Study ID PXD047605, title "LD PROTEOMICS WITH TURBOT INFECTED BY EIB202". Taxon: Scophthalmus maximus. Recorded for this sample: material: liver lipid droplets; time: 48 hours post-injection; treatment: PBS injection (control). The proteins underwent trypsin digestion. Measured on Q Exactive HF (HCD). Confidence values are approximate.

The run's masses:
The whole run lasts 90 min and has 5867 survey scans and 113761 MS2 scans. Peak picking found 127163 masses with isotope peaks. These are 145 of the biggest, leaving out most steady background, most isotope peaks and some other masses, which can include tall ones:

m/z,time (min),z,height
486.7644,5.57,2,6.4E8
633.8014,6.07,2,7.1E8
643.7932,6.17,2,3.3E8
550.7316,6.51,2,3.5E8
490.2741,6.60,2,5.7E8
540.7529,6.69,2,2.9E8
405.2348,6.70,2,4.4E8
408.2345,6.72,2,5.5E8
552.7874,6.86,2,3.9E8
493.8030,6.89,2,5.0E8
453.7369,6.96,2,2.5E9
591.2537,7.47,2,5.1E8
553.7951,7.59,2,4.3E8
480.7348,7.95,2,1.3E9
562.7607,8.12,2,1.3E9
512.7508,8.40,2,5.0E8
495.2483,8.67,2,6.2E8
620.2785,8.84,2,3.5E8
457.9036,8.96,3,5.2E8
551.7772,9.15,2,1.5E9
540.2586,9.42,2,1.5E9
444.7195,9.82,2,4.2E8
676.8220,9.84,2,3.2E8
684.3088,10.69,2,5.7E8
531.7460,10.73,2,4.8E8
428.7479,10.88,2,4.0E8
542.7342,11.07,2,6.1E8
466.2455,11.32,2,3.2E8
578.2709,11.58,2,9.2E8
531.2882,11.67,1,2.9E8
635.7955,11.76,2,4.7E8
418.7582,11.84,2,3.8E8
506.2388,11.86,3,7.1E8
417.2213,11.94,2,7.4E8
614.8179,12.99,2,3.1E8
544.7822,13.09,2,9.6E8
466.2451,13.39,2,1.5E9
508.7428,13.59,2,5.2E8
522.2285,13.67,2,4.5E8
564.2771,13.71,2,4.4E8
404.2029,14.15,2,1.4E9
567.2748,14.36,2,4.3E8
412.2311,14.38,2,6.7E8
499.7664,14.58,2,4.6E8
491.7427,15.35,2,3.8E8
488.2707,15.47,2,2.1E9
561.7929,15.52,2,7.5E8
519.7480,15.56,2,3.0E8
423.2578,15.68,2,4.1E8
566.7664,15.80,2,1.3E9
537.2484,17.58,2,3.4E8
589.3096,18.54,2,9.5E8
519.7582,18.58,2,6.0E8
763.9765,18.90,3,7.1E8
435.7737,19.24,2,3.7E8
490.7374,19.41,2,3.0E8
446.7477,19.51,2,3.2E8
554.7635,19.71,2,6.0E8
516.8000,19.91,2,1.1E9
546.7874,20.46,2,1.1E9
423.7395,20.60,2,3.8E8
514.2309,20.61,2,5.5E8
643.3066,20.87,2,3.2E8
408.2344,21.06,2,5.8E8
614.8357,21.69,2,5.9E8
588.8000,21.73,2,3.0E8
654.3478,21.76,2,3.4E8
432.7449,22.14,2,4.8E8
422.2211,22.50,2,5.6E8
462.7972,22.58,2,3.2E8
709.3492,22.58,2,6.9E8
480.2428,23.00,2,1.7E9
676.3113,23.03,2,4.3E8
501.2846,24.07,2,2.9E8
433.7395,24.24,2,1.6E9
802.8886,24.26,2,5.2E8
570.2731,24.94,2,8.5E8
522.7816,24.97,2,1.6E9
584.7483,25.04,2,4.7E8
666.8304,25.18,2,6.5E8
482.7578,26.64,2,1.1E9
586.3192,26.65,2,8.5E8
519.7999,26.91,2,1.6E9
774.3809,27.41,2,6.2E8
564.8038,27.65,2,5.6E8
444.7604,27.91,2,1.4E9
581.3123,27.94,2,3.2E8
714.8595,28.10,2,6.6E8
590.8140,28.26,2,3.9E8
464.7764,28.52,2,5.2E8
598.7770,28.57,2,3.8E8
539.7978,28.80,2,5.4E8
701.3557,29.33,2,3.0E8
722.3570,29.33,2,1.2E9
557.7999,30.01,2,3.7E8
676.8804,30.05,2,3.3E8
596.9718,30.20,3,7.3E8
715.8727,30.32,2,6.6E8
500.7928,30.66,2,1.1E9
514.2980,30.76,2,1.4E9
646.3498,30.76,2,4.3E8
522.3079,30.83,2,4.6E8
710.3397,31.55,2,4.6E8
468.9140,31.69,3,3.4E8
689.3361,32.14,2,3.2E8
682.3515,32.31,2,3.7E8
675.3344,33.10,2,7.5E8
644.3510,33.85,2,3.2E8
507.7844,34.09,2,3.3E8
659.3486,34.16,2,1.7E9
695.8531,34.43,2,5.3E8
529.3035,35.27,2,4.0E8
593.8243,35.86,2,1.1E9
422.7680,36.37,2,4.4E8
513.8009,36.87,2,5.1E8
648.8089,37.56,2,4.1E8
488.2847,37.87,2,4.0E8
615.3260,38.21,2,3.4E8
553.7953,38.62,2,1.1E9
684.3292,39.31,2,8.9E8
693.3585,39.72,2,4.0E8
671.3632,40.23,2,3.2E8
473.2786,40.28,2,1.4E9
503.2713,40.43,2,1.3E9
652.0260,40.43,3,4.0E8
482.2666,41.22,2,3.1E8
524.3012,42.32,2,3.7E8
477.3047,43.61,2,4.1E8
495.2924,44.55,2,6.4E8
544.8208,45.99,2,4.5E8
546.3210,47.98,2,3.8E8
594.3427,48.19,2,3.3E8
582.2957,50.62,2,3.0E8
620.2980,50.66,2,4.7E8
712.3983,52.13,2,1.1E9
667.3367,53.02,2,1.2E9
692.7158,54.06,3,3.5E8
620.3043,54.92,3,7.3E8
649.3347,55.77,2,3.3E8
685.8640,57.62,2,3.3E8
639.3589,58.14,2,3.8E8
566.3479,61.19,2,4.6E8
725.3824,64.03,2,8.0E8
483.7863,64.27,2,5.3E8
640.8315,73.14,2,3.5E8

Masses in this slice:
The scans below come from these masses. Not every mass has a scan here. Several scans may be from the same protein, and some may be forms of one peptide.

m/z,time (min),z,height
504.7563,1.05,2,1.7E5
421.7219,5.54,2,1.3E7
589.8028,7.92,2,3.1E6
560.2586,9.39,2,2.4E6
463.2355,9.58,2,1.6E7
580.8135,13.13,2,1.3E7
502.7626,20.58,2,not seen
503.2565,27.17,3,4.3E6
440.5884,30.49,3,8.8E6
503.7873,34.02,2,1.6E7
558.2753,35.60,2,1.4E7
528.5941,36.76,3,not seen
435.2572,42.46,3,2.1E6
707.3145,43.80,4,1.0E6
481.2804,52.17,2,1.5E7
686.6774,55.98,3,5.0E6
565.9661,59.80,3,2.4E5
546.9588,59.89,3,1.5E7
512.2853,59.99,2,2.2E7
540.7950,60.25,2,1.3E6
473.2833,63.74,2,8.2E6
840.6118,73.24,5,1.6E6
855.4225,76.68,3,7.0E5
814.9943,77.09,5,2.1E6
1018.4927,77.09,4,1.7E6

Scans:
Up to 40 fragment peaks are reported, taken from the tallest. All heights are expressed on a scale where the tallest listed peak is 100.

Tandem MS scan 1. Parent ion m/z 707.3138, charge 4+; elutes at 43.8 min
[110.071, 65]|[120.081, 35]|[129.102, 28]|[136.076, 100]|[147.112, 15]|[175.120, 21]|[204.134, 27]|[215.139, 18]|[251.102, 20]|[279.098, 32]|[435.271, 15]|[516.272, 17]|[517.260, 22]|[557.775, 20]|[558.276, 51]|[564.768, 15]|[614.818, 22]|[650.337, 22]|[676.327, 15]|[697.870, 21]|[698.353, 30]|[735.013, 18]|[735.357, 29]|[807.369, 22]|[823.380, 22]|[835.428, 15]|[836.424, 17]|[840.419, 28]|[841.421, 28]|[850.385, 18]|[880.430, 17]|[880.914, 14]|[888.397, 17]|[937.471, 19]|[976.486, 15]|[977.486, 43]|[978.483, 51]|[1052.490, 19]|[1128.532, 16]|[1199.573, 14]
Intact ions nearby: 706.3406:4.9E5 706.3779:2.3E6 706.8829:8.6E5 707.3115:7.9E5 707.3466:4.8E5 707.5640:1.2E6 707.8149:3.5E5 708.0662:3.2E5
First choice: YDESEWEKPHSFYPAHFLDEDGK [90%]
Ions assigned: 147.112 = y1, 204.134 = y2, 823.380 = y7, 1128.532 = y10, 564.768 = y10^2+, 735.013 = y18^3+, 888.397 = y22^3+, 279.098 = b2, 129.102 = y1-H2O, 251.102 = a2, 110.071 = H immonium, 120.081 = F immonium, 136.076 = Y immonium

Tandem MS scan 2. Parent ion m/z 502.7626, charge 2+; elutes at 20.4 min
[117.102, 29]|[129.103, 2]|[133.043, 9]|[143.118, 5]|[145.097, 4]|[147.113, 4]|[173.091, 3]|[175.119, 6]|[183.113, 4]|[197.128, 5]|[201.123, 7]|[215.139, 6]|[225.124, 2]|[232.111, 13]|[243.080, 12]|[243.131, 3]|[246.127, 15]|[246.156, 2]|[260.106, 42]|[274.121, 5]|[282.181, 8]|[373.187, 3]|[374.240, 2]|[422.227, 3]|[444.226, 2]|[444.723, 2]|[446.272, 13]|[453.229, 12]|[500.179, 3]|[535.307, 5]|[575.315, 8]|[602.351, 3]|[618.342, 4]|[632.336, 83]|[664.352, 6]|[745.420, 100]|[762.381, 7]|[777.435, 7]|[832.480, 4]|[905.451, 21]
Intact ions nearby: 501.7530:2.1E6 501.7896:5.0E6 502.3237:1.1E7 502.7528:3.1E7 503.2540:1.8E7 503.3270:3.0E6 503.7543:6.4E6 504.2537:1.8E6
First choice: VC[Carbamidomethyl]LGESLAR [99%]
Ions assigned: 175.119 = y1, 246.156 = y2, 446.272 = y4, 575.315 = y5, 632.336 = y6, 745.420 = y7, 905.451 = y8, 453.229 = y8^2+, 260.106 = b2, 373.187 = b3, 444.226 = y8-H2O^2+, 232.111 = a2, 183.113 = internal SL-H2O, 201.123 = internal SL, 246.127 = internal C[Carbamidomethyl]L-CO, 274.121 = internal C[Carbamidomethyl]L, 133.043 = C(cam) immonium, 444.723 = y8-H2O^2+ isotope
Probably co-isolated: EVLELSTSK, 2+, precursor 503.28. Ions: 147.113 = y1, 422.227 = y4, 535.307 = y5, 664.352 = y6, 777.435 = y7

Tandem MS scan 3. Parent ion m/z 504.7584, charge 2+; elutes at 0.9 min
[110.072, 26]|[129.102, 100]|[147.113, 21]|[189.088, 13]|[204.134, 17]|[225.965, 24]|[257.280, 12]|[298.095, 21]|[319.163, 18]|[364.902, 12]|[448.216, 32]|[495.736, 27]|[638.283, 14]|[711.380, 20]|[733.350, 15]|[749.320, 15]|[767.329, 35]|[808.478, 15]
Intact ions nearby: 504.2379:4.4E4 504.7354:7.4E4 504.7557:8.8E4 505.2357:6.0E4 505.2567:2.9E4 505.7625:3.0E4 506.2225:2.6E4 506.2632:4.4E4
First choice: unassigned

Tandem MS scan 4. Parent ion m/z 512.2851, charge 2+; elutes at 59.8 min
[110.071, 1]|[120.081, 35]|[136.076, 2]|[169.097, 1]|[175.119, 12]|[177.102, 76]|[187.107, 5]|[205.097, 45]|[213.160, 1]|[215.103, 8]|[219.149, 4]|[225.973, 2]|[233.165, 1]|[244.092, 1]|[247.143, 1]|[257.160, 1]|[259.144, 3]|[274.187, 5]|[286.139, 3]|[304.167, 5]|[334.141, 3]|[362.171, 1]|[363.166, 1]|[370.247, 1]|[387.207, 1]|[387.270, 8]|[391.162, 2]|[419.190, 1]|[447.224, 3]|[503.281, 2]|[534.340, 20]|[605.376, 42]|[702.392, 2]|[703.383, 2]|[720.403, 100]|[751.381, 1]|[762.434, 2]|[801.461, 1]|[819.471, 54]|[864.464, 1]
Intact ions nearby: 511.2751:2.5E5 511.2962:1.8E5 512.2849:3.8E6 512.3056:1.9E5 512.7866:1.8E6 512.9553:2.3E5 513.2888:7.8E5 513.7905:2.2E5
First choice: GFVDAFLVR [99%]
Ions assigned: 175.119 = y1, 274.187 = y2, 387.270 = y3, 534.340 = y4, 605.376 = y5, 720.403 = y6, 819.471 = y7, 205.097 = b2, 304.167 = b3, 419.190 = b4, 257.160 = y2-NH3, 370.247 = y3-NH3, 702.392 = y6-H2O, 703.383 = y6-NH3, 801.461 = y7-H2O, 177.102 = a2, 503.281 = parent-H2O^2+, 187.107 = internal VD-CO, 213.160 = internal LV, 215.103 = internal VD, 219.149 = internal FV-CO, 247.143 = internal FV, 286.139 = internal VDA, 334.141 = internal DAF, 362.171 = internal FVD, 447.224 = internal DAFL, 120.081 = F immonium

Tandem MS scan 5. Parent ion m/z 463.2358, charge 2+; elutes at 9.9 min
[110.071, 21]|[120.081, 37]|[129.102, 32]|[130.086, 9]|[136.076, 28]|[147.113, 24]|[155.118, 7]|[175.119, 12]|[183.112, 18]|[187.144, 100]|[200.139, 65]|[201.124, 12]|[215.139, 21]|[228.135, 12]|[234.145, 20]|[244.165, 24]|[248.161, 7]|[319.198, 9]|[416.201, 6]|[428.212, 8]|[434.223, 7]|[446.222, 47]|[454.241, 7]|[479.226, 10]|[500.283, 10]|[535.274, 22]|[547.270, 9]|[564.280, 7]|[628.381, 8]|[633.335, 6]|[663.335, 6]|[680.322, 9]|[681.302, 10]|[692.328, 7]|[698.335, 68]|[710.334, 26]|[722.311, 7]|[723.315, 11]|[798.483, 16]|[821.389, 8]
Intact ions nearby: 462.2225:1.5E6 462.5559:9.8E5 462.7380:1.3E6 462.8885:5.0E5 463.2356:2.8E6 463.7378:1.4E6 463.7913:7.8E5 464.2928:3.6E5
First choice: NLYTDATK [99%]
Ions assigned: 147.113 = y1, 248.161 = y2, 319.198 = y3, 434.223 = y4, 535.274 = y5, 698.335 = y6, 228.135 = b2, 129.102 = y1-H2O, 130.086 = y1-NH3, 680.322 = y6-H2O, 681.302 = y6-NH3, 200.139 = a2, 136.076 = Y immonium

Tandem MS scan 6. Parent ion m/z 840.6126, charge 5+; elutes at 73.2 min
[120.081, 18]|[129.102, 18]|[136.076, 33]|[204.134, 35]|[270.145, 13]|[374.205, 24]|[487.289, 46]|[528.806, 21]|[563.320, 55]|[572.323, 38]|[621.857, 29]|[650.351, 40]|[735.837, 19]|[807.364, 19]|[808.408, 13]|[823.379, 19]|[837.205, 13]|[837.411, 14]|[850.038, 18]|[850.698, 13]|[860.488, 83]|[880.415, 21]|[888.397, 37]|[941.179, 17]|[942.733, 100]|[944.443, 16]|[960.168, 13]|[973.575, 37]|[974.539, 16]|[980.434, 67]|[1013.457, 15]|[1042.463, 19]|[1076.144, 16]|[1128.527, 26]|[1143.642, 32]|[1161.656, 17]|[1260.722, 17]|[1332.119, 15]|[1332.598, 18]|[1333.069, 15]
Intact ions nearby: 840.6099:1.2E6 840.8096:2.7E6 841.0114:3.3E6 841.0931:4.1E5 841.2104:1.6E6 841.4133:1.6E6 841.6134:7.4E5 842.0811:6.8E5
Relative to scan 1, this peptide measures about 1372.80 Da heavier. Shared peaks include scan 1's y2, y7, y10 and y22^3+.
First choice: KGTTVYPLLTSVLYDESEWEKPHSFYPAHFLDEDGK [90%]
Ions assigned: 204.134 = y2, 823.379 = y7, 1128.527 = y10, 880.415 = y15^2+, 944.443 = y16^2+, 850.038 = y21^3+, 888.397 = y22^3+, 942.733 = y23^3+, 980.434 = y24^3+, 1013.457 = y25^3+, 1042.463 = y26^3+, 1076.144 = y27^3+, 487.289 = b5, 650.351 = b6, 374.205 = b7^2+, 860.488 = b8, 973.575 = b9, 1161.656 = b11, 1260.722 = b12, 129.102 = y1-H2O, 270.145 = b3-NH3, 528.806 = b10-H2O^2+, 1143.642 = b11-H2O, 572.323 = b11-H2O^2+, 621.857 = b12-H2O^2+, 837.205 = parent-NH3^5+, 120.081 = F immonium, 136.076 = Y immonium, 837.411 = parent-NH3^5+ isotope

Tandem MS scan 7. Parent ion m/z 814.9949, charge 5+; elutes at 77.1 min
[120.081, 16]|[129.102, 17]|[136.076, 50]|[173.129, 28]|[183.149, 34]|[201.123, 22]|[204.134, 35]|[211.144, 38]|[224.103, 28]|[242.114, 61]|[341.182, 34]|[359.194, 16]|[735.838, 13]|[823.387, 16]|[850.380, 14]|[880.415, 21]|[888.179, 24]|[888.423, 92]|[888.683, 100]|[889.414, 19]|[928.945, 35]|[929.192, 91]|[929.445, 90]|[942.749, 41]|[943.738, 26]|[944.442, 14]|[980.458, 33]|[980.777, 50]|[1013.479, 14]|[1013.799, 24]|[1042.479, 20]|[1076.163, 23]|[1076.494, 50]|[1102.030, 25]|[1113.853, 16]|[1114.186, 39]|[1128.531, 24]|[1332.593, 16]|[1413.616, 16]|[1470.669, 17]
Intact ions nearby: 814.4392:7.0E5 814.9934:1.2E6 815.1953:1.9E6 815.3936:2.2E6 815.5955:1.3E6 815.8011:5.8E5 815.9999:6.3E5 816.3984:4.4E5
Against scan 6, this peptide measures about 128.09 Da lighter. Recurring here: scan 6's y7, y10, y15^2+, y16^2+, y23^3+, y25^3+, y26^3+ and y27^3+. Moved by the same mass: scan 6's b5 to 359.194 (b4 here).
First choice: GTTVYPLLTSVLYDESEWEKPHSFYPAHFLDEDGK [90%]
Ions assigned: 204.134 = y2, 823.387 = y7, 1128.531 = y10, 880.415 = y15^2+, 944.442 = y16^2+, 1102.030 = y18^2+, 1413.616 = y23^2+, 942.749 = y23^3+, 980.458 = y24^3+, 1013.479 = y25^3+, 1042.479 = y26^3+, 1076.163 = y27^3+, 1113.853 = y28^3+, 359.194 = b4, 129.102 = y1-H2O, 242.114 = b3-H2O, 341.182 = b4-H2O, 120.081 = F immonium, 136.076 = Y immonium, 1076.494 = y27^3+ isotope, 1114.186 = y28^3+ isotope

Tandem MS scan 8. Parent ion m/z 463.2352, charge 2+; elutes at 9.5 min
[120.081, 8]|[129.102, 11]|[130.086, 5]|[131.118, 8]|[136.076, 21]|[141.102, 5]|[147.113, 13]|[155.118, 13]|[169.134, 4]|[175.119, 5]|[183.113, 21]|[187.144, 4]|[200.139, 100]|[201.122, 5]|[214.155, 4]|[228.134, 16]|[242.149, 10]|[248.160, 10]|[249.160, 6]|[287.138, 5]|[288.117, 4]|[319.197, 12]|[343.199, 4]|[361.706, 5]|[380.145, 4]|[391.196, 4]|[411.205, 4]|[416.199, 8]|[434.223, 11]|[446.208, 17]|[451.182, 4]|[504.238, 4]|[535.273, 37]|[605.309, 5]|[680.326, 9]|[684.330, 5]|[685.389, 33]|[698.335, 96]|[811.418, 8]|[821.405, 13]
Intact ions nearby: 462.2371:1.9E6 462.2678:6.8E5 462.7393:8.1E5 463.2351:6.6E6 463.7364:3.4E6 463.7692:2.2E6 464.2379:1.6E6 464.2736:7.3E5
The same precursor as scan 5 and at about the same time. The peaks in common include scan 5's b2, y1, y2, y3, y4, y5 and y6.
First choice: NLYTDATK [99%]
Ions assigned: 147.113 = y1, 248.160 = y2, 319.197 = y3, 434.223 = y4, 535.273 = y5, 698.335 = y6, 811.418 = y7, 228.134 = b2, 391.196 = b3, 129.102 = y1-H2O, 130.086 = y1-NH3, 680.326 = y6-H2O, 200.139 = a2, 288.117 = internal TDA, 380.145 = internal YTD, 451.182 = internal YTDA, 136.076 = Y immonium

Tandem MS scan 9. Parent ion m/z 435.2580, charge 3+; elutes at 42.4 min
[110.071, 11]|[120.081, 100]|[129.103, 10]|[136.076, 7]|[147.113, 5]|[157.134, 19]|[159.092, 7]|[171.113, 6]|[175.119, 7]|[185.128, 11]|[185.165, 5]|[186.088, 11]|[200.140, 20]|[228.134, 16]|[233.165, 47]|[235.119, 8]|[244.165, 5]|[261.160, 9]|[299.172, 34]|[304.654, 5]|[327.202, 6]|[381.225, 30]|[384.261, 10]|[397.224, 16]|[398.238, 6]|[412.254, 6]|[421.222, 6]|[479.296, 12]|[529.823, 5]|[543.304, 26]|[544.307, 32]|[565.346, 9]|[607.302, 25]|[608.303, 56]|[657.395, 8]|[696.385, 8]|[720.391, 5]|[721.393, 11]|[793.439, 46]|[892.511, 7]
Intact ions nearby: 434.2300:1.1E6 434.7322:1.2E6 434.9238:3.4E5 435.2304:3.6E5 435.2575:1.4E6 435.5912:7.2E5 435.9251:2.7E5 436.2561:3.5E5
First choice: LANIVPMAIPHK [50%]; or LANIVPMALPHK [50%]
The I/L forms fit the peaks equally well.
Ions assigned (best match): 147.113 = y1, 381.225 = y3, 565.346 = y5, 696.385 = y6, 793.439 = y7, 397.224 = y7^2+, 892.511 = y8, 185.128 = b2, 299.172 = b3, 412.254 = b4, 129.103 = y1-H2O, 157.134 = a2, 384.261 = a4, 327.202 = internal NIV, 398.238 = internal ANIV, 110.071 = H immonium

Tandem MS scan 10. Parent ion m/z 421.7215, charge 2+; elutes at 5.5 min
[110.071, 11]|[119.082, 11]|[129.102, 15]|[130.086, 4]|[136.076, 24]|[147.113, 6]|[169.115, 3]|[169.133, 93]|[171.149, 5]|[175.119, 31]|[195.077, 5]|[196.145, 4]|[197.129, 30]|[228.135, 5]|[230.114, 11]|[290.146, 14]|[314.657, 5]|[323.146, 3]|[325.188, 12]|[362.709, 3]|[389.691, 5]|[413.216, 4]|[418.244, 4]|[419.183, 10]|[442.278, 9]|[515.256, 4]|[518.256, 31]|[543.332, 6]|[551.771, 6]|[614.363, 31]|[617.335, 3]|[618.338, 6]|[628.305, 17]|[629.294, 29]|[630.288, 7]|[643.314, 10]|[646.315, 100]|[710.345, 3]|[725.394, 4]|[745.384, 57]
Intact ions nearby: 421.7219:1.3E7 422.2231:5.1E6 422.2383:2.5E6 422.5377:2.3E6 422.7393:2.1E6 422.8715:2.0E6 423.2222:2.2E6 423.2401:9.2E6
First choice: PVQVEDR [99%]
Ions assigned: 175.119 = y1, 290.146 = y2, 518.256 = y4, 646.315 = y5, 745.384 = y6, 197.129 = b2, 325.188 = b3, 628.305 = y5-H2O, 629.294 = y5-NH3, 314.657 = y5-H2O^2+, 169.133 = a2, 228.135 = internal VQ

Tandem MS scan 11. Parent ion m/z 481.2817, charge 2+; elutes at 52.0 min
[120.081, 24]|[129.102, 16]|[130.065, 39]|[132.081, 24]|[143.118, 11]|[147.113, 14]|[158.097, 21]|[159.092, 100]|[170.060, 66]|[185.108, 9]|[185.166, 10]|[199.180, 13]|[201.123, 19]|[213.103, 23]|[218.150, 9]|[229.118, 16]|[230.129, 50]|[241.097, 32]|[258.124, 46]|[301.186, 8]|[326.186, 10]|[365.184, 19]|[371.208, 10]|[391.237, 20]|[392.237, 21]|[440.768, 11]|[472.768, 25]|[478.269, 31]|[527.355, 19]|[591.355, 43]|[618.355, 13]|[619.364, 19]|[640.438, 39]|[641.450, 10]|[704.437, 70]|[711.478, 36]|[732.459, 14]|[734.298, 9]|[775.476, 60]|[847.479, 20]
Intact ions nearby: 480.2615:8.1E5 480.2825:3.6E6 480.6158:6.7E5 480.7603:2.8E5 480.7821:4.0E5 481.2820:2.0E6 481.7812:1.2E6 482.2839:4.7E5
First choice: WALLLM[Oxidation]AK [99%]
Ions assigned: 147.113 = y1, 218.150 = y2, 365.184 = y3, 478.269 = y4, 591.355 = y5, 704.437 = y6, 775.476 = y7, 258.124 = b2, 371.208 = b3, 129.102 = y1-H2O, 201.123 = y2-NH3, 301.186 = y3-CH4SO, 527.355 = y5-CH4SO, 640.438 = y6-CH4SO, 711.478 = y7-CH4SO, 230.129 = a2, 472.768 = parent-NH3^2+, 159.092 = W immonium

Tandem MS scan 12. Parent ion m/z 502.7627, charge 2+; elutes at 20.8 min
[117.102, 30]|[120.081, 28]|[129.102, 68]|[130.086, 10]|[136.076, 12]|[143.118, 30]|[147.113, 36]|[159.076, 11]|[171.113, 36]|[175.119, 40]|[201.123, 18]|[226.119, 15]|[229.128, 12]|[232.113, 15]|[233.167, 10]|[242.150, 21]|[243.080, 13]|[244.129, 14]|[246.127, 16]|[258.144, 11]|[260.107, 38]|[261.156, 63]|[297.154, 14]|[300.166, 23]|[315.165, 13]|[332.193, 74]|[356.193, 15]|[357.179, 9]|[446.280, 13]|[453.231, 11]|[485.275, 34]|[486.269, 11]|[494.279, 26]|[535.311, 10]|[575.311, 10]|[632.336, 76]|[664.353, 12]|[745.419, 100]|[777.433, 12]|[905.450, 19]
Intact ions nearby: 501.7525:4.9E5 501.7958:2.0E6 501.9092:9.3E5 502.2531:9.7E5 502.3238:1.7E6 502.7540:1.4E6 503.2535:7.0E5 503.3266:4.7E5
Same precursor as scan 2 and at about the same time. Recurring here: scan 2's b2, y1, y5, y6, y7, y8 and y8^2+.
First choice: VC[Carbamidomethyl]LGESLAR [99%]
Ions assigned: 175.119 = y1, 575.311 = y5, 632.336 = y6, 745.419 = y7, 905.450 = y8, 453.231 = y8^2+, 260.107 = b2, 229.128 = y2-NH3, 232.113 = a2

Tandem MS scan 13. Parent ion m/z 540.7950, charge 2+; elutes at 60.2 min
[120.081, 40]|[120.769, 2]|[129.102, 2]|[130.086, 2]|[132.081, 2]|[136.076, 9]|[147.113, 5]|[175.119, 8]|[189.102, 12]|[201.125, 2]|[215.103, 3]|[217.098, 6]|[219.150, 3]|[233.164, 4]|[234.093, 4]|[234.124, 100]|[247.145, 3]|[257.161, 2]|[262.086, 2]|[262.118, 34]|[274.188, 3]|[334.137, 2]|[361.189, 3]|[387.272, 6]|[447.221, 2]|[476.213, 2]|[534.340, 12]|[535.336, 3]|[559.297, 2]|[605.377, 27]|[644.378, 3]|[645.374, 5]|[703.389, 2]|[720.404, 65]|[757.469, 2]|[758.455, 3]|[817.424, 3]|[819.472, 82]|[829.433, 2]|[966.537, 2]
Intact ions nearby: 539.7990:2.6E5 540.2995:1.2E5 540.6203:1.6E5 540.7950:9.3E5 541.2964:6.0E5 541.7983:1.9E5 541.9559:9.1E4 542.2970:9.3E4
Compared with scan 4, the neutral mass is about 57.02 Da heavier. Recurring here: that scan's y1, y2, y3, y4, y5, y6 and y7. Moved by the same mass: scan 4's b2 to 262.118, b3 to 361.189, b4 to 476.213.
First choice: [Carbamidomethyl]-GFVDAFLVR [85%]; or other [15%]
Ions assigned: 175.119 = y1, 274.188 = y2, 387.272 = y3, 534.340 = y4, 605.377 = y5, 720.404 = y6, 819.472 = y7, 966.537 = y8, 262.118 = b2, 361.189 = b3, 476.213 = b4, 257.161 = y2-NH3, 234.124 = a2, 215.103 = internal VD, 219.150 = internal FV-CO, 247.145 = internal FV, 334.137 = internal DAF, 447.221 = internal DAFL, 120.081 = F immonium

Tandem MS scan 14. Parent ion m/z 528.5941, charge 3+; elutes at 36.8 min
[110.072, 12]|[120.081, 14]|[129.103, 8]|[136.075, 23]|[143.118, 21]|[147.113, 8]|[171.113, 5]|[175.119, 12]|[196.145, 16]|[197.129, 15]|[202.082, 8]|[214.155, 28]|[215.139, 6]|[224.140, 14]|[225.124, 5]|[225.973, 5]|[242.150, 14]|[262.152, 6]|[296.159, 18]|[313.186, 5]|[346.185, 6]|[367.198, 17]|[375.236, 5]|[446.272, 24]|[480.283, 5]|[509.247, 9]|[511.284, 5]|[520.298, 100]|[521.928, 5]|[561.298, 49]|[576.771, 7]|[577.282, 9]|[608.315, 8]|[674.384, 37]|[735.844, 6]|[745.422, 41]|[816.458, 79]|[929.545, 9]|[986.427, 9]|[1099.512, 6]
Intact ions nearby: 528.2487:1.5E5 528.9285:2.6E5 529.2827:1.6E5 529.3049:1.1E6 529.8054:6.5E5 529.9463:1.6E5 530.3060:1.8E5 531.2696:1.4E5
First choice: AVSNIIC[Carbamidomethyl]SMVYGNR [90%]
Ions assigned: 175.119 = y1, 346.185 = y3, 509.247 = y4, 608.315 = y5, 986.427 = y8, 1099.512 = y9, 171.113 = b2, 143.118 = a2, 136.075 = Y immonium
Probably co-isolated: QLAALDAISR, 2+, precursor 529.30. Ions: 242.150 = b2, 262.152 = y2, 313.186 = b3, 375.236 = y3, 446.272 = y4, 561.298 = y5, 674.384 = y6, 745.422 = y7, 816.458 = y8, 929.545 = y9

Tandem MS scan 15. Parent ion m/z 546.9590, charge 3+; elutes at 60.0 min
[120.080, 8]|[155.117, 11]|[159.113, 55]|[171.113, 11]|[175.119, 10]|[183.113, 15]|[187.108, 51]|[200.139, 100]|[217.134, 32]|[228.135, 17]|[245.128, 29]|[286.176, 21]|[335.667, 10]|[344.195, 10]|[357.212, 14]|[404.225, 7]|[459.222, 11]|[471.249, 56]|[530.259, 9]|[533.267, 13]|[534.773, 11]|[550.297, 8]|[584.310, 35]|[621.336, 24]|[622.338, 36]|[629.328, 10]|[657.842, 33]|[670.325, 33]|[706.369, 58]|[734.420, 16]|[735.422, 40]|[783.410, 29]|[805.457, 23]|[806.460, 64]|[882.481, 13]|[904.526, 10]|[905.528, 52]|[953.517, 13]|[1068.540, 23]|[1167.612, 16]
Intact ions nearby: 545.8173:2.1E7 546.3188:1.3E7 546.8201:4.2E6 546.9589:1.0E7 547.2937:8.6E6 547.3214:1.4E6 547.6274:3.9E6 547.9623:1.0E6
First choice: NLPFVDAVIHETQR [99%]
Ions assigned: 175.119 = y1, 404.225 = y3, 533.267 = y4, 670.325 = y5, 335.667 = y5^2+, 783.410 = y6, 882.481 = y7, 953.517 = y8, 1068.540 = y9, 534.773 = y9^2+, 1167.612 = y10, 584.310 = y10^2+, 657.842 = y11^2+, 706.369 = y12^2+, 471.249 = y12^3+, 228.135 = b2, 200.139 = a2, 171.113 = internal AV, 217.134 = internal PF-CO, 245.128 = internal PF, 344.195 = internal PFV, 459.222 = internal PFVD, 530.259 = internal PFVDA, 629.328 = internal PFVDAV, 120.080 = F immonium
Probably co-isolated: SVVAIADFIR, 2+, precursor 545.82. Ions: 187.108 = b2, 286.176 = b3, 357.212 = b4, 550.297 = y4, 621.336 = y5, 734.420 = y6, 805.457 = y7, 904.526 = y8

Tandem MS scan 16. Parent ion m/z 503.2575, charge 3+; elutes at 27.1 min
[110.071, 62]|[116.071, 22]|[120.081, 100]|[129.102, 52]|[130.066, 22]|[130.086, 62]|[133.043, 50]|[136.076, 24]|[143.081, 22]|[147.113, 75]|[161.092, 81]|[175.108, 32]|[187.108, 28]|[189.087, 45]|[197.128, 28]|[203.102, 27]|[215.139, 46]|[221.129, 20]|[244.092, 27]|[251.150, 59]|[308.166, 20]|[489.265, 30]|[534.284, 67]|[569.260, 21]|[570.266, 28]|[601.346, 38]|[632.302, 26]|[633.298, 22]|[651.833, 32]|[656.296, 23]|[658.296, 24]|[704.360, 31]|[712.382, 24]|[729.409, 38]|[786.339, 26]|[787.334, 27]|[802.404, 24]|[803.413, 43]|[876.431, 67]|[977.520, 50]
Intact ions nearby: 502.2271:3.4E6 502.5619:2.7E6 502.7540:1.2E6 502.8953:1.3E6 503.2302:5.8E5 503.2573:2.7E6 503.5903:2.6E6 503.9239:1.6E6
First choice: TSQDVTFQGHFLK [45%]; or TSQDVTFQGHFIK [45%]
The I/L forms fit the peaks equally well.
Ions assigned (best match): 147.113 = y1, 601.346 = y5, 729.409 = y6, 977.520 = y8, 489.265 = y8^2+, 189.087 = b2, 129.102 = y1-H2O, 130.086 = y1-NH3, 712.382 = y6-NH3, 651.833 = y11-NH3^2+, 161.092 = a2, 244.092 = internal QD, 110.071 = H immonium, 120.081 = F immonium

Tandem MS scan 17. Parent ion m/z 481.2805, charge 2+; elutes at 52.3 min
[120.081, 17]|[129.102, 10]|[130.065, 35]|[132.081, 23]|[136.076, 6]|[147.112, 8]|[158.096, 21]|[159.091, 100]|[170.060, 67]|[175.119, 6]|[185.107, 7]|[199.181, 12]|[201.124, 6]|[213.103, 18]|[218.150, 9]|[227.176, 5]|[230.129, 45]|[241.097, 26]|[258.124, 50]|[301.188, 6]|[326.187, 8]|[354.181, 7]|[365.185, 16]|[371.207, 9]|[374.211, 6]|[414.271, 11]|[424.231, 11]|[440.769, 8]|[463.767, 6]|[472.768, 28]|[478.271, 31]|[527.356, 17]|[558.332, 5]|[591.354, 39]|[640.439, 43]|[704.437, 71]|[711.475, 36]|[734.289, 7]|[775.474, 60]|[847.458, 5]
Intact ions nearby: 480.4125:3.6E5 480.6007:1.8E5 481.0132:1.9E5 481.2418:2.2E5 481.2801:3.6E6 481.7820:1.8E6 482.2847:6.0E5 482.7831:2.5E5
The same precursor as scan 11 and at about the same time. The peaks in common include that scan's b3, y1, y2, y3, y4, y5, y6 and y7.
First choice: WALLLM[Oxidation]AK [99%]
Ions assigned: 147.112 = y1, 218.150 = y2, 365.185 = y3, 478.271 = y4, 591.354 = y5, 704.437 = y6, 775.474 = y7, 258.124 = b2, 371.207 = b3, 129.102 = y1-H2O, 201.124 = y2-NH3, 301.188 = y3-CH4SO, 414.271 = y4-CH4SO, 527.356 = y5-CH4SO, 640.439 = y6-CH4SO, 711.475 = y7-CH4SO, 230.129 = a2, 472.768 = parent-NH3^2+, 199.181 = internal LL-CO, 227.176 = internal LL, 374.211 = internal LLM[Oxidation], 159.091 = W immonium

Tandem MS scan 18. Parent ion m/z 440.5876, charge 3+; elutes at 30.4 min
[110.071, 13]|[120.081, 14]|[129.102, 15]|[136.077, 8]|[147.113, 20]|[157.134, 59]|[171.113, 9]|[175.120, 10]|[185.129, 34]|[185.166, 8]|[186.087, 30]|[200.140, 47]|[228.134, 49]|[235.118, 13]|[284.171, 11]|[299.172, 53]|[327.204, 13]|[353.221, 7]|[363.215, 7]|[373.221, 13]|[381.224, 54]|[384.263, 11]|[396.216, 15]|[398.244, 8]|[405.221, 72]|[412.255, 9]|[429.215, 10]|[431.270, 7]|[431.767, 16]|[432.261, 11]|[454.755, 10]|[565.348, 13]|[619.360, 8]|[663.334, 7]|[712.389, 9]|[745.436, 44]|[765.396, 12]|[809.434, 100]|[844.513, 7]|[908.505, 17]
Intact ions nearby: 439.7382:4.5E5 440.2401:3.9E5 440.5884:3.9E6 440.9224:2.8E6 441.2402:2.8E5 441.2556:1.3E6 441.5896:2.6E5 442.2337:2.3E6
First choice: LANIVPM[Oxidation]AIPHK [50%]; or LANIVPM[Oxidation]ALPHK [50%]
The I/L forms fit the peaks equally well.
Ions assigned (best match): 147.113 = y1, 284.171 = y2, 381.224 = y3, 565.348 = y5, 809.434 = y7, 405.221 = y7^2+, 908.505 = y8, 454.755 = y8^2+, 185.129 = b2, 299.172 = b3, 412.255 = b4, 129.102 = y1-H2O, 363.215 = y3-H2O, 745.436 = y7-CH4SO, 373.221 = y7-CH4SO^2+, 157.134 = a2, 384.263 = a4, 186.087 = internal AN, 200.140 = internal NI-CO, 228.134 = internal NI, 235.118 = internal PH, 327.204 = internal NIV, 429.215 = internal PM[Oxidation]AI, 110.071 = H immonium

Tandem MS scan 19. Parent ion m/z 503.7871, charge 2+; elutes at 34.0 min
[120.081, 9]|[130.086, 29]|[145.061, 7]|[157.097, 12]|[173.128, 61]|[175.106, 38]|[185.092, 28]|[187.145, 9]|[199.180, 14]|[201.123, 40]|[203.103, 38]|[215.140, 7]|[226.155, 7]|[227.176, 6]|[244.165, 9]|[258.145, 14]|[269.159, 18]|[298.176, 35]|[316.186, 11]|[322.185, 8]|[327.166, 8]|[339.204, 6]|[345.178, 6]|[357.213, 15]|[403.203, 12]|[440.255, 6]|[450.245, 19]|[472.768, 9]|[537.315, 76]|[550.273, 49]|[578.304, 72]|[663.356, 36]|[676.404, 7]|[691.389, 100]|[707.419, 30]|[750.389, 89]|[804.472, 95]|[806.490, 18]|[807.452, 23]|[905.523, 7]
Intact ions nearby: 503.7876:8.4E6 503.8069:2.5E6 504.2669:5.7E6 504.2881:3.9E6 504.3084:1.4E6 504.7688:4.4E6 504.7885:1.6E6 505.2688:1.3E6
First choice: TTLLQQFR [99%]
Ions assigned: 322.185 = y2, 450.245 = y3, 578.304 = y4, 691.389 = y5, 804.472 = y6, 905.523 = y7, 203.103 = b2, 316.186 = b3, 185.092 = b2-H2O, 298.176 = b3-H2O, 175.106 = a2, 187.145 = internal TL-CO, 199.180 = internal LL-CO, 215.140 = internal TL, 227.176 = internal LL, 120.081 = F immonium

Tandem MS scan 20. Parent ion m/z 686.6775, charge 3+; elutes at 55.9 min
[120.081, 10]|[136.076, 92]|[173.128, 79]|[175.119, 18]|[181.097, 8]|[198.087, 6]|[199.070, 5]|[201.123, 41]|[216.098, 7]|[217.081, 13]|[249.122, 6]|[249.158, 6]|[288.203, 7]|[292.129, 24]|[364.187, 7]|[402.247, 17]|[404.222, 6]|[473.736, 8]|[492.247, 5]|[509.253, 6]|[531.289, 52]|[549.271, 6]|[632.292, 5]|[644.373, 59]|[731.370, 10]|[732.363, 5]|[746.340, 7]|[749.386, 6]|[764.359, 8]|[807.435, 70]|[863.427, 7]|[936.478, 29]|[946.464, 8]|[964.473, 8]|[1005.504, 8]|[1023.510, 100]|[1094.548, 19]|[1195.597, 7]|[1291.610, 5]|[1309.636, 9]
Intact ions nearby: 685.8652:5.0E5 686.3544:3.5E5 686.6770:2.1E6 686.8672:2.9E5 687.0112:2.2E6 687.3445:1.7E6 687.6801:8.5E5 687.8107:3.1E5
First choice: SIYQGTVNTASEYLENIR [99%]
Ions assigned: 175.119 = y1, 288.203 = y2, 402.247 = y3, 531.289 = y4, 644.373 = y5, 807.435 = y6, 404.222 = y6^2+, 936.478 = y7, 1023.510 = y8, 1094.548 = y9, 1195.597 = y10, 1309.636 = y11, 201.123 = b2, 364.187 = b3, 492.247 = b4, 549.271 = b5, 749.386 = b7, 863.427 = b8, 964.473 = b9, 1005.504 = y8-H2O, 731.370 = b7-H2O, 732.363 = b7-NH3, 946.464 = b9-H2O, 173.128 = a2, 198.087 = internal NT-H2O, 199.070 = internal SE-H2O, 216.098 = internal NT, 217.081 = internal SE, 292.129 = internal YQ, 136.076 = Y immonium

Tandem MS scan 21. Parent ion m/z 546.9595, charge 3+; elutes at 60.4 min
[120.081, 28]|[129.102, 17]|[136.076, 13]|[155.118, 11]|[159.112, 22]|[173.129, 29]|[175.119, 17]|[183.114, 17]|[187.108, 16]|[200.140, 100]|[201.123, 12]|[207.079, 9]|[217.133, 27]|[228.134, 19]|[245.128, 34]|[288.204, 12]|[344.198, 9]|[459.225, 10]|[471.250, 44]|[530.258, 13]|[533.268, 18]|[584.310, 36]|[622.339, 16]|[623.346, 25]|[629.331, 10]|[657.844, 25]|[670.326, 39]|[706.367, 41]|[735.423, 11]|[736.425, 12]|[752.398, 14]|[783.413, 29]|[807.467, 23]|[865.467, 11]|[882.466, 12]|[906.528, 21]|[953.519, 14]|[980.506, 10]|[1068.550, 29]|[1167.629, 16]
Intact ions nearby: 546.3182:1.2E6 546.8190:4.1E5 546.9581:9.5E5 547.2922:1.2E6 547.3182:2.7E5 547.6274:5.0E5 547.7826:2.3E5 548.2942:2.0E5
Same precursor as scan 15 and at about the same time. Shared peaks include scan 15's y5, y6, y8, y9, y10^2+, y11^2+, y12^2+ and y12^3+.
First choice: NLPFVDAVIHETQR [99%]
Ions assigned: 175.119 = y1, 533.268 = y4, 670.326 = y5, 783.413 = y6, 953.519 = y8, 1068.550 = y9, 584.310 = y10^2+, 657.844 = y11^2+, 706.367 = y12^2+, 471.250 = y12^3+, 228.134 = b2, 200.140 = a2, 217.133 = internal PF-CO, 245.128 = internal PF, 344.198 = internal PFV, 459.225 = internal PFVD, 530.258 = internal PFVDA, 629.331 = internal PFVDAV, 120.081 = F immonium

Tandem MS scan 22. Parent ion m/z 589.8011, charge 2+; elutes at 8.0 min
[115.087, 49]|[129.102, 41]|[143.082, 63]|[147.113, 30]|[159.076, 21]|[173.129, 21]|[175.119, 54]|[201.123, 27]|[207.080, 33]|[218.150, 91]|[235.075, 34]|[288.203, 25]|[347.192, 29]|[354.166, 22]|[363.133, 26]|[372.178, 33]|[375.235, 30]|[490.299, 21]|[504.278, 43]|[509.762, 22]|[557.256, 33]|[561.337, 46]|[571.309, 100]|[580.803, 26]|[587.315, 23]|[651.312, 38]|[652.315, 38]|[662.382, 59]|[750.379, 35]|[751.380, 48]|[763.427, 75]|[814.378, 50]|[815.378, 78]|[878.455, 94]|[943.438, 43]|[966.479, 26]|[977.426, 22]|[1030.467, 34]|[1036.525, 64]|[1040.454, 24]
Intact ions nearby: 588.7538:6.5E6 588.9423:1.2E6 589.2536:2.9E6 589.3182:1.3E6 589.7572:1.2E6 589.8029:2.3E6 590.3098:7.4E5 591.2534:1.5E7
First choice: AAGTDTTATTLR [99%]
Ions assigned: 175.119 = y1, 288.203 = y2, 490.299 = y4, 561.337 = y5, 662.382 = y6, 763.427 = y7, 878.455 = y8, 1036.525 = y10, 143.082 = b2, 509.762 = y10-H2O^2+, 115.087 = a2, 580.803 = parent-H2O^2+

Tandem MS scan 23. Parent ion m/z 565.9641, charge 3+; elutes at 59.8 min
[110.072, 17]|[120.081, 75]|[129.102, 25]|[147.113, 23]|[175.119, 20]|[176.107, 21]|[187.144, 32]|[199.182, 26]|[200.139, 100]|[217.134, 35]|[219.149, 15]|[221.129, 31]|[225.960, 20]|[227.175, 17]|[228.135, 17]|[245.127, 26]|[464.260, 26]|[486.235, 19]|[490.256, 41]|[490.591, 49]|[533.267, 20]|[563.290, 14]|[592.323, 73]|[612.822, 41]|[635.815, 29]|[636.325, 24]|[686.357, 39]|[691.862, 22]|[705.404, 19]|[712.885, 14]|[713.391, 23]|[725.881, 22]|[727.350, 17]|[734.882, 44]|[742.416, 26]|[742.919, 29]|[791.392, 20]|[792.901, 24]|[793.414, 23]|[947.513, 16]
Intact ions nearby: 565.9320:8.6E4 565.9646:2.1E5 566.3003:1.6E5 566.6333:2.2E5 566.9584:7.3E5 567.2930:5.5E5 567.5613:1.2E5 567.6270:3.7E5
Against scan 21, the neutral mass is about 57.01 Da heavier. Shared peaks include that scan's b2, y1 and y4. Shifted by that mass, divided by the ion's charge: that scan's y5 to 727.350, y10^2+ to 612.822, y12^2+ to 734.882, y12^3+ to 490.256.
First choice: NLPFVDAVIH[Carbamidomethyl]ETQR [70%]; or other [30%]
Ions assigned: 175.119 = y1, 533.267 = y4, 727.350 = y5, 563.290 = y9^2+, 612.822 = y10^2+, 734.882 = y12^2+, 490.256 = y12^3+, 228.135 = b2, 686.357 = b6, 725.881 = y12-H2O^2+, 200.139 = a2, 110.072 = H immonium, 120.081 = F immonium, 490.591 = y12^3+ isotope

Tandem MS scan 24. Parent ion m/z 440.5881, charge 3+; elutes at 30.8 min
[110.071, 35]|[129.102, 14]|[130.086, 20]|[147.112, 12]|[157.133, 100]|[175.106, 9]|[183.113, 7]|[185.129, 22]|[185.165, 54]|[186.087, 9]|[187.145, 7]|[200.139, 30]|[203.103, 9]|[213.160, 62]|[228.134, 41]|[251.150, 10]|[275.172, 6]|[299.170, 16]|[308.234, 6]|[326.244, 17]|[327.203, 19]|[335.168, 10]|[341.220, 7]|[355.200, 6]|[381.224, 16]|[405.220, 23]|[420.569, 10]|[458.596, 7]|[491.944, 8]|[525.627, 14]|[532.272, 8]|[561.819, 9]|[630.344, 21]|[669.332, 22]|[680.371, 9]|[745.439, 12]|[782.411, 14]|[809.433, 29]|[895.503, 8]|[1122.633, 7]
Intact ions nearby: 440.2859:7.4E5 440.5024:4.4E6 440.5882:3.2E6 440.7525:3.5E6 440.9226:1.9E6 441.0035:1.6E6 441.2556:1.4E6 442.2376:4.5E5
First choice: LANIVPM[Oxidation]AIPHK [45%]; or LANIVPM[Oxidation]ALPHK [45%]
The I/L forms fit the peaks equally well.
Ions assigned (best match): 147.112 = y1, 381.224 = y3, 809.433 = y7, 405.220 = y7^2+, 185.129 = b2, 299.170 = b3, 129.102 = y1-H2O, 130.086 = y1-NH3, 745.439 = y7-CH4SO, 157.133 = a2, 327.203 = internal NIV, 110.071 = H immonium

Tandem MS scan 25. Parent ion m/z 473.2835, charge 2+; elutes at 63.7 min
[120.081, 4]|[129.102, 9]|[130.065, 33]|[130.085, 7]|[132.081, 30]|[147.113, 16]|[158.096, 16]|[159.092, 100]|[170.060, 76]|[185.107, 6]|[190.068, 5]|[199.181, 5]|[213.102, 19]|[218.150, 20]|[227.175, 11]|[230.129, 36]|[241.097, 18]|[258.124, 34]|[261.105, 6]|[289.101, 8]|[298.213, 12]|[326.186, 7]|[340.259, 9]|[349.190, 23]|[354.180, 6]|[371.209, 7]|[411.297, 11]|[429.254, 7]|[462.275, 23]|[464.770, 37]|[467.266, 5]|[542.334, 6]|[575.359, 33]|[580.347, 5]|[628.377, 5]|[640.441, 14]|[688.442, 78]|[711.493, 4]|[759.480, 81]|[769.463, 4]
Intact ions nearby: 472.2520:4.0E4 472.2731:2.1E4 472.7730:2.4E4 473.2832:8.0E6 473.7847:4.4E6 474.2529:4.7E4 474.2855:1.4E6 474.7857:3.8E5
Compared with scan 17, this peptide measures about 15.99 Da lighter. Shared peaks include that scan's b2, b3, y1 and y2. Shifted by that mass: scan 17's y3 to 349.190, y4 to 462.275, y5 to 575.359, y6 to 688.442, y7 to 759.480.
First choice: WALLLMAK [99%]
Ions assigned: 147.113 = y1, 218.150 = y2, 349.190 = y3, 462.275 = y4, 575.359 = y5, 688.442 = y6, 759.480 = y7, 258.124 = b2, 371.209 = b3, 129.102 = y1-H2O, 130.085 = y1-NH3, 230.129 = a2, 464.770 = parent-NH3^2+, 199.181 = internal LL-CO, 227.175 = internal LL, 298.213 = internal ALL, 340.259 = internal LLL, 411.297 = internal ALLL, 429.254 = internal LLMA, 159.092 = W immonium

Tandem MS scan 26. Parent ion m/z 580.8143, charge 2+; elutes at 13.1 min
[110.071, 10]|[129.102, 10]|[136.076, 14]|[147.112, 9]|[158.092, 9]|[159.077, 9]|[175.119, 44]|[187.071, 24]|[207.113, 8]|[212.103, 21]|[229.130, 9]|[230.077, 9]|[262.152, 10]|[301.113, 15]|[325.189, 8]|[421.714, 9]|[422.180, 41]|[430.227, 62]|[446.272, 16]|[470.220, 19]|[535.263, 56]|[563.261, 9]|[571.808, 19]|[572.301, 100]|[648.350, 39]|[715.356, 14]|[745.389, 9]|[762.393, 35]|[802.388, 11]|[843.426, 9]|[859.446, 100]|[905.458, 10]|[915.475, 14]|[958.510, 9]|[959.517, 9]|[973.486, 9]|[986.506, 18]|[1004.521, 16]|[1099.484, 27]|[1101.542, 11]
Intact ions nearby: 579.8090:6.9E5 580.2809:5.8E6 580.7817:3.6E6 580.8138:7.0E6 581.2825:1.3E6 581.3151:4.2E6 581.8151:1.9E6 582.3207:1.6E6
Compared with scan 2, this peptide measures about 156.10 Da heavier. Shared peaks include that scan's y1, y4 and y8.
First choice: RVC[Carbamidomethyl]LGESLAR [99%]
Ions assigned: 175.119 = y1, 446.272 = y4, 905.458 = y8, 1004.521 = y9, 715.356 = b6, 802.388 = b7, 915.475 = b8, 986.506 = b9, 158.092 = y1-NH3, 229.130 = y2-NH3, 958.510 = a9, 571.808 = parent-H2O^2+, 572.301 = parent-NH3^2+, 959.517 = a9 isotope

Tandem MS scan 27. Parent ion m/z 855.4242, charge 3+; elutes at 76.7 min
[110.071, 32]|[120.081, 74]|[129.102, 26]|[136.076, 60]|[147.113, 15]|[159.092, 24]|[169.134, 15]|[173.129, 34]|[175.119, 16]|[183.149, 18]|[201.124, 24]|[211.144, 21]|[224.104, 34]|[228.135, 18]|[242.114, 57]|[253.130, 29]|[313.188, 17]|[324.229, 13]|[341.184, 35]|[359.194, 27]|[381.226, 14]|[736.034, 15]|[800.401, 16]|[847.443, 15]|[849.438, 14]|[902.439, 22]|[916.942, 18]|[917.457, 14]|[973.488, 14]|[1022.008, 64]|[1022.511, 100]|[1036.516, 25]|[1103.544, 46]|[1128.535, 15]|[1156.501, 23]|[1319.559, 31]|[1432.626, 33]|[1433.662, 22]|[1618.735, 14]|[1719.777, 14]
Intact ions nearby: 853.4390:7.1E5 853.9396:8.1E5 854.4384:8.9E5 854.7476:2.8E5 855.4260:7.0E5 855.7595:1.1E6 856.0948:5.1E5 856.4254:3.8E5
First choice: GTTVYPLLTSVLYDESEWEKPH [99%]
Ions assigned: 253.130 = y2, 381.226 = y3, 1156.501 = y9, 1319.559 = y10, 1432.626 = y11, 1618.735 = y13, 1719.777 = y14, 916.942 = y15^2+, 973.488 = y16^2+, 1022.008 = y17^2+, 1103.544 = y18^2+, 359.194 = b4, 242.114 = b3-H2O, 341.184 = b4-H2O, 173.129 = internal TV-CO, 183.149 = internal PL-CO, 201.124 = internal TV, 211.144 = internal PL, 324.229 = internal PLL, 110.071 = H immonium, 136.076 = Y immonium, 159.092 = W immonium, 1022.511 = y17^2+ isotope

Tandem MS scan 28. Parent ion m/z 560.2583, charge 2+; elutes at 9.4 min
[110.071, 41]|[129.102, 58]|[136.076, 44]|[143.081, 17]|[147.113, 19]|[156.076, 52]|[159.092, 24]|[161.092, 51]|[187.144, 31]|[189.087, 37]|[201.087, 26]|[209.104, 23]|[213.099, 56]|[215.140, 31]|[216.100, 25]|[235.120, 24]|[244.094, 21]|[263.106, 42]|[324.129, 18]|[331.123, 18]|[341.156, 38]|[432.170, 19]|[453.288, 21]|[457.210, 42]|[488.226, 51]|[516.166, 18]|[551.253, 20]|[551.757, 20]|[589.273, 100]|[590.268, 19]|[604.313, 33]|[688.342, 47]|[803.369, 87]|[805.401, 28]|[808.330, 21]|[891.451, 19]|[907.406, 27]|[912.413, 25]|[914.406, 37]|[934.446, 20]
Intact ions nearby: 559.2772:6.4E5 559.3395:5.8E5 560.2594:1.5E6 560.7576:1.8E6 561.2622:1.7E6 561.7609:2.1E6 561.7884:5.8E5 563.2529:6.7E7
First choice: TSQDVTFQGH [99%]
Ions assigned: 156.076 = y1, 213.099 = y2, 341.156 = y3, 488.226 = y4, 589.273 = y5, 688.342 = y6, 803.369 = y7, 189.087 = b2, 432.170 = b4, 324.129 = y3-NH3, 914.406 = y8-NH3, 457.210 = y8-H2O^2+, 161.092 = a2, 551.253 = parent-H2O^2+, 216.100 = internal SQ, 244.094 = internal QD, 331.123 = internal SQD, 110.071 = H immonium, 551.757 = parent-H2O^2+ isotope

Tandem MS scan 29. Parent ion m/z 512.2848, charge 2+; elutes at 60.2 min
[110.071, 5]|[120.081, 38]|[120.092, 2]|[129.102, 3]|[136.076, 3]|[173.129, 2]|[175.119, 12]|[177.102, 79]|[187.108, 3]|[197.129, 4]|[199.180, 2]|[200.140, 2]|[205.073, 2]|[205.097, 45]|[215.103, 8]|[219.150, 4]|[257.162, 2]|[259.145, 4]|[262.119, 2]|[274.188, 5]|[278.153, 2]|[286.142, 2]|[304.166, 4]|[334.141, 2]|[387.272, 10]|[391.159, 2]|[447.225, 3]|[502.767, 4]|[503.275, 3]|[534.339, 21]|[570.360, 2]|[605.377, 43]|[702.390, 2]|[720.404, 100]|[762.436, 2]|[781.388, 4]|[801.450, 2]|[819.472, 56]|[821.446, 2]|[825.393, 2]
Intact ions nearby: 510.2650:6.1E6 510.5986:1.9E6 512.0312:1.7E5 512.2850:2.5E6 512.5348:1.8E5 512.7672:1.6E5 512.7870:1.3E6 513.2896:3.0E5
The same precursor as scan 4 and at about the same time. Shared peaks include scan 4's b3, y1, y2, y3, y4, y5, y6 and y7.
First choice: GFVDAFLVR [99%]
Ions assigned: 175.119 = y1, 274.188 = y2, 387.272 = y3, 534.339 = y4, 605.377 = y5, 720.404 = y6, 819.472 = y7, 205.097 = b2, 304.166 = b3, 257.162 = y2-NH3, 702.390 = y6-H2O, 177.102 = a2, 503.275 = parent-H2O^2+, 187.108 = internal VD-CO, 215.103 = internal VD, 286.142 = internal VDA, 334.141 = internal DAF, 447.225 = internal DAFL, 120.081 = F immonium

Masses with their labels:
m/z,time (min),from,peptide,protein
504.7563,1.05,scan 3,unassigned,-
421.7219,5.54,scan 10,PVQVEDR,Putative cytochrome P450 2K4-like (A0A2U9CUV9)
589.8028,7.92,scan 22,AAGTDTTATTLR,Putative cytochrome P450 2K4-like (A0A2U9CUV9)
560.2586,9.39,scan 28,TSQDVTFQGH,Putative cytochrome P450 2K4-like (A0A2U9CUV9)
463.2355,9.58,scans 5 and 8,NLYTDATK,apoc2
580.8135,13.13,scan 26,RVC[Carbamidomethyl]LGESLAR,Putative cytochrome P450 2K4-like (A0A2U9CUV9)
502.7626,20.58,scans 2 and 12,VC[Carbamidomethyl]LGESLAR,Putative cytochrome P450 2K4-like (A0A2U9CUV9)
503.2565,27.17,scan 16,TSQDVTFQGHFLK (I or L uncertain),Putative cytochrome P450 2K4-like (A0A2U9CUV9)
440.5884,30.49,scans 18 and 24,LANIVPM[Oxidation]AIPHK (I or L uncertain),Putative cytochrome P450 2K4-like (A0A2U9CUV9)
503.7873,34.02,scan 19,TTLLQQFR,Putative cytochrome P450 2K4-like (A0A2U9CUV9)
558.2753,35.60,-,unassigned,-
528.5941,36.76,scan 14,AVSNIIC[Carbamidomethyl]SMVYGNR,Putative cytochrome P450 2K4-like (A0A2U9CUV9)
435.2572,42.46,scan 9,LANIVPMAIPHK (I or L uncertain),Putative cytochrome P450 2K4-like (A0A2U9CUV9)
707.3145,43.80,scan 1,YDESEWEKPHSFYPAHFLDEDGK,Putative cytochrome P450 2K4-like (A0A2U9CUV9)
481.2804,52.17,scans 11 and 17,WALLLM[Oxidation]AK,Putative cytochrome P450 2K4-like (A0A2U9CUV9)
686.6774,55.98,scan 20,SIYQGTVNTASEYLENIR,apoc2
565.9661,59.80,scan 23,NLPFVDAVIH[Carbamidomethyl]ETQR (uncertain),"Putative cytochrome P450 2K4-like (A0A2U9CUV9), if the peptide is right"
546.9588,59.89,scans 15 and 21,NLPFVDAVIHETQR,Putative cytochrome P450 2K4-like (A0A2U9CUV9)
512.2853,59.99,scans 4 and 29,GFVDAFLVR,Putative cytochrome P450 2K4-like (A0A2U9CUV9)
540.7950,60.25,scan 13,[Carbamidomethyl]-GFVDAFLVR,Putative cytochrome P450 2K4-like (A0A2U9CUV9)
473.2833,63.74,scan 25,WALLLMAK,Putative cytochrome P450 2K4-like (A0A2U9CUV9)
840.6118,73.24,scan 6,KGTTVYPLLTSVLYDESEWEKPHSFYPAHFLDEDGK,Putative cytochrome P450 2K4-like (A0A2U9CUV9)
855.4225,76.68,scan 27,GTTVYPLLTSVLYDESEWEKPH,Putative cytochrome P450 2K4-like (A0A2U9CUV9)
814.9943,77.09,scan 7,GTTVYPLLTSVLYDESEWEKPHSFYPAHFLDEDGK,Putative cytochrome P450 2K4-like (A0A2U9CUV9)
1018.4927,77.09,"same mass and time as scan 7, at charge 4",GTTVYPLLTSVLYDESEWEKPHSFYPAHFLDEDGK,Putative cytochrome P450 2K4-like (A0A2U9CUV9)

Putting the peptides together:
- Scans 1, 2, 4, 6, 7, 9, 10, 11, 12, 13, 14, 15, 16, 17, 18, 19, 21, 22, 24, 25, 26, 27, 28 and 29: 16 peptides of Putative cytochrome P450 2K4-like (SMAX5B_000077, A0A2U9CUV9). These scans cover residues 254-262, 290-309, 329-335, 337-411, 426-435, 443-450 and 1101-1114 of its 1436 residues. Scan 23 may belong here too.
- Scans 5, 8 and 20: 2 peptides of Apolipoprotein C-II (apoc2, A0A6A4TPV8). These scans cover residues 50-67 and 77-84 of its 105 residues.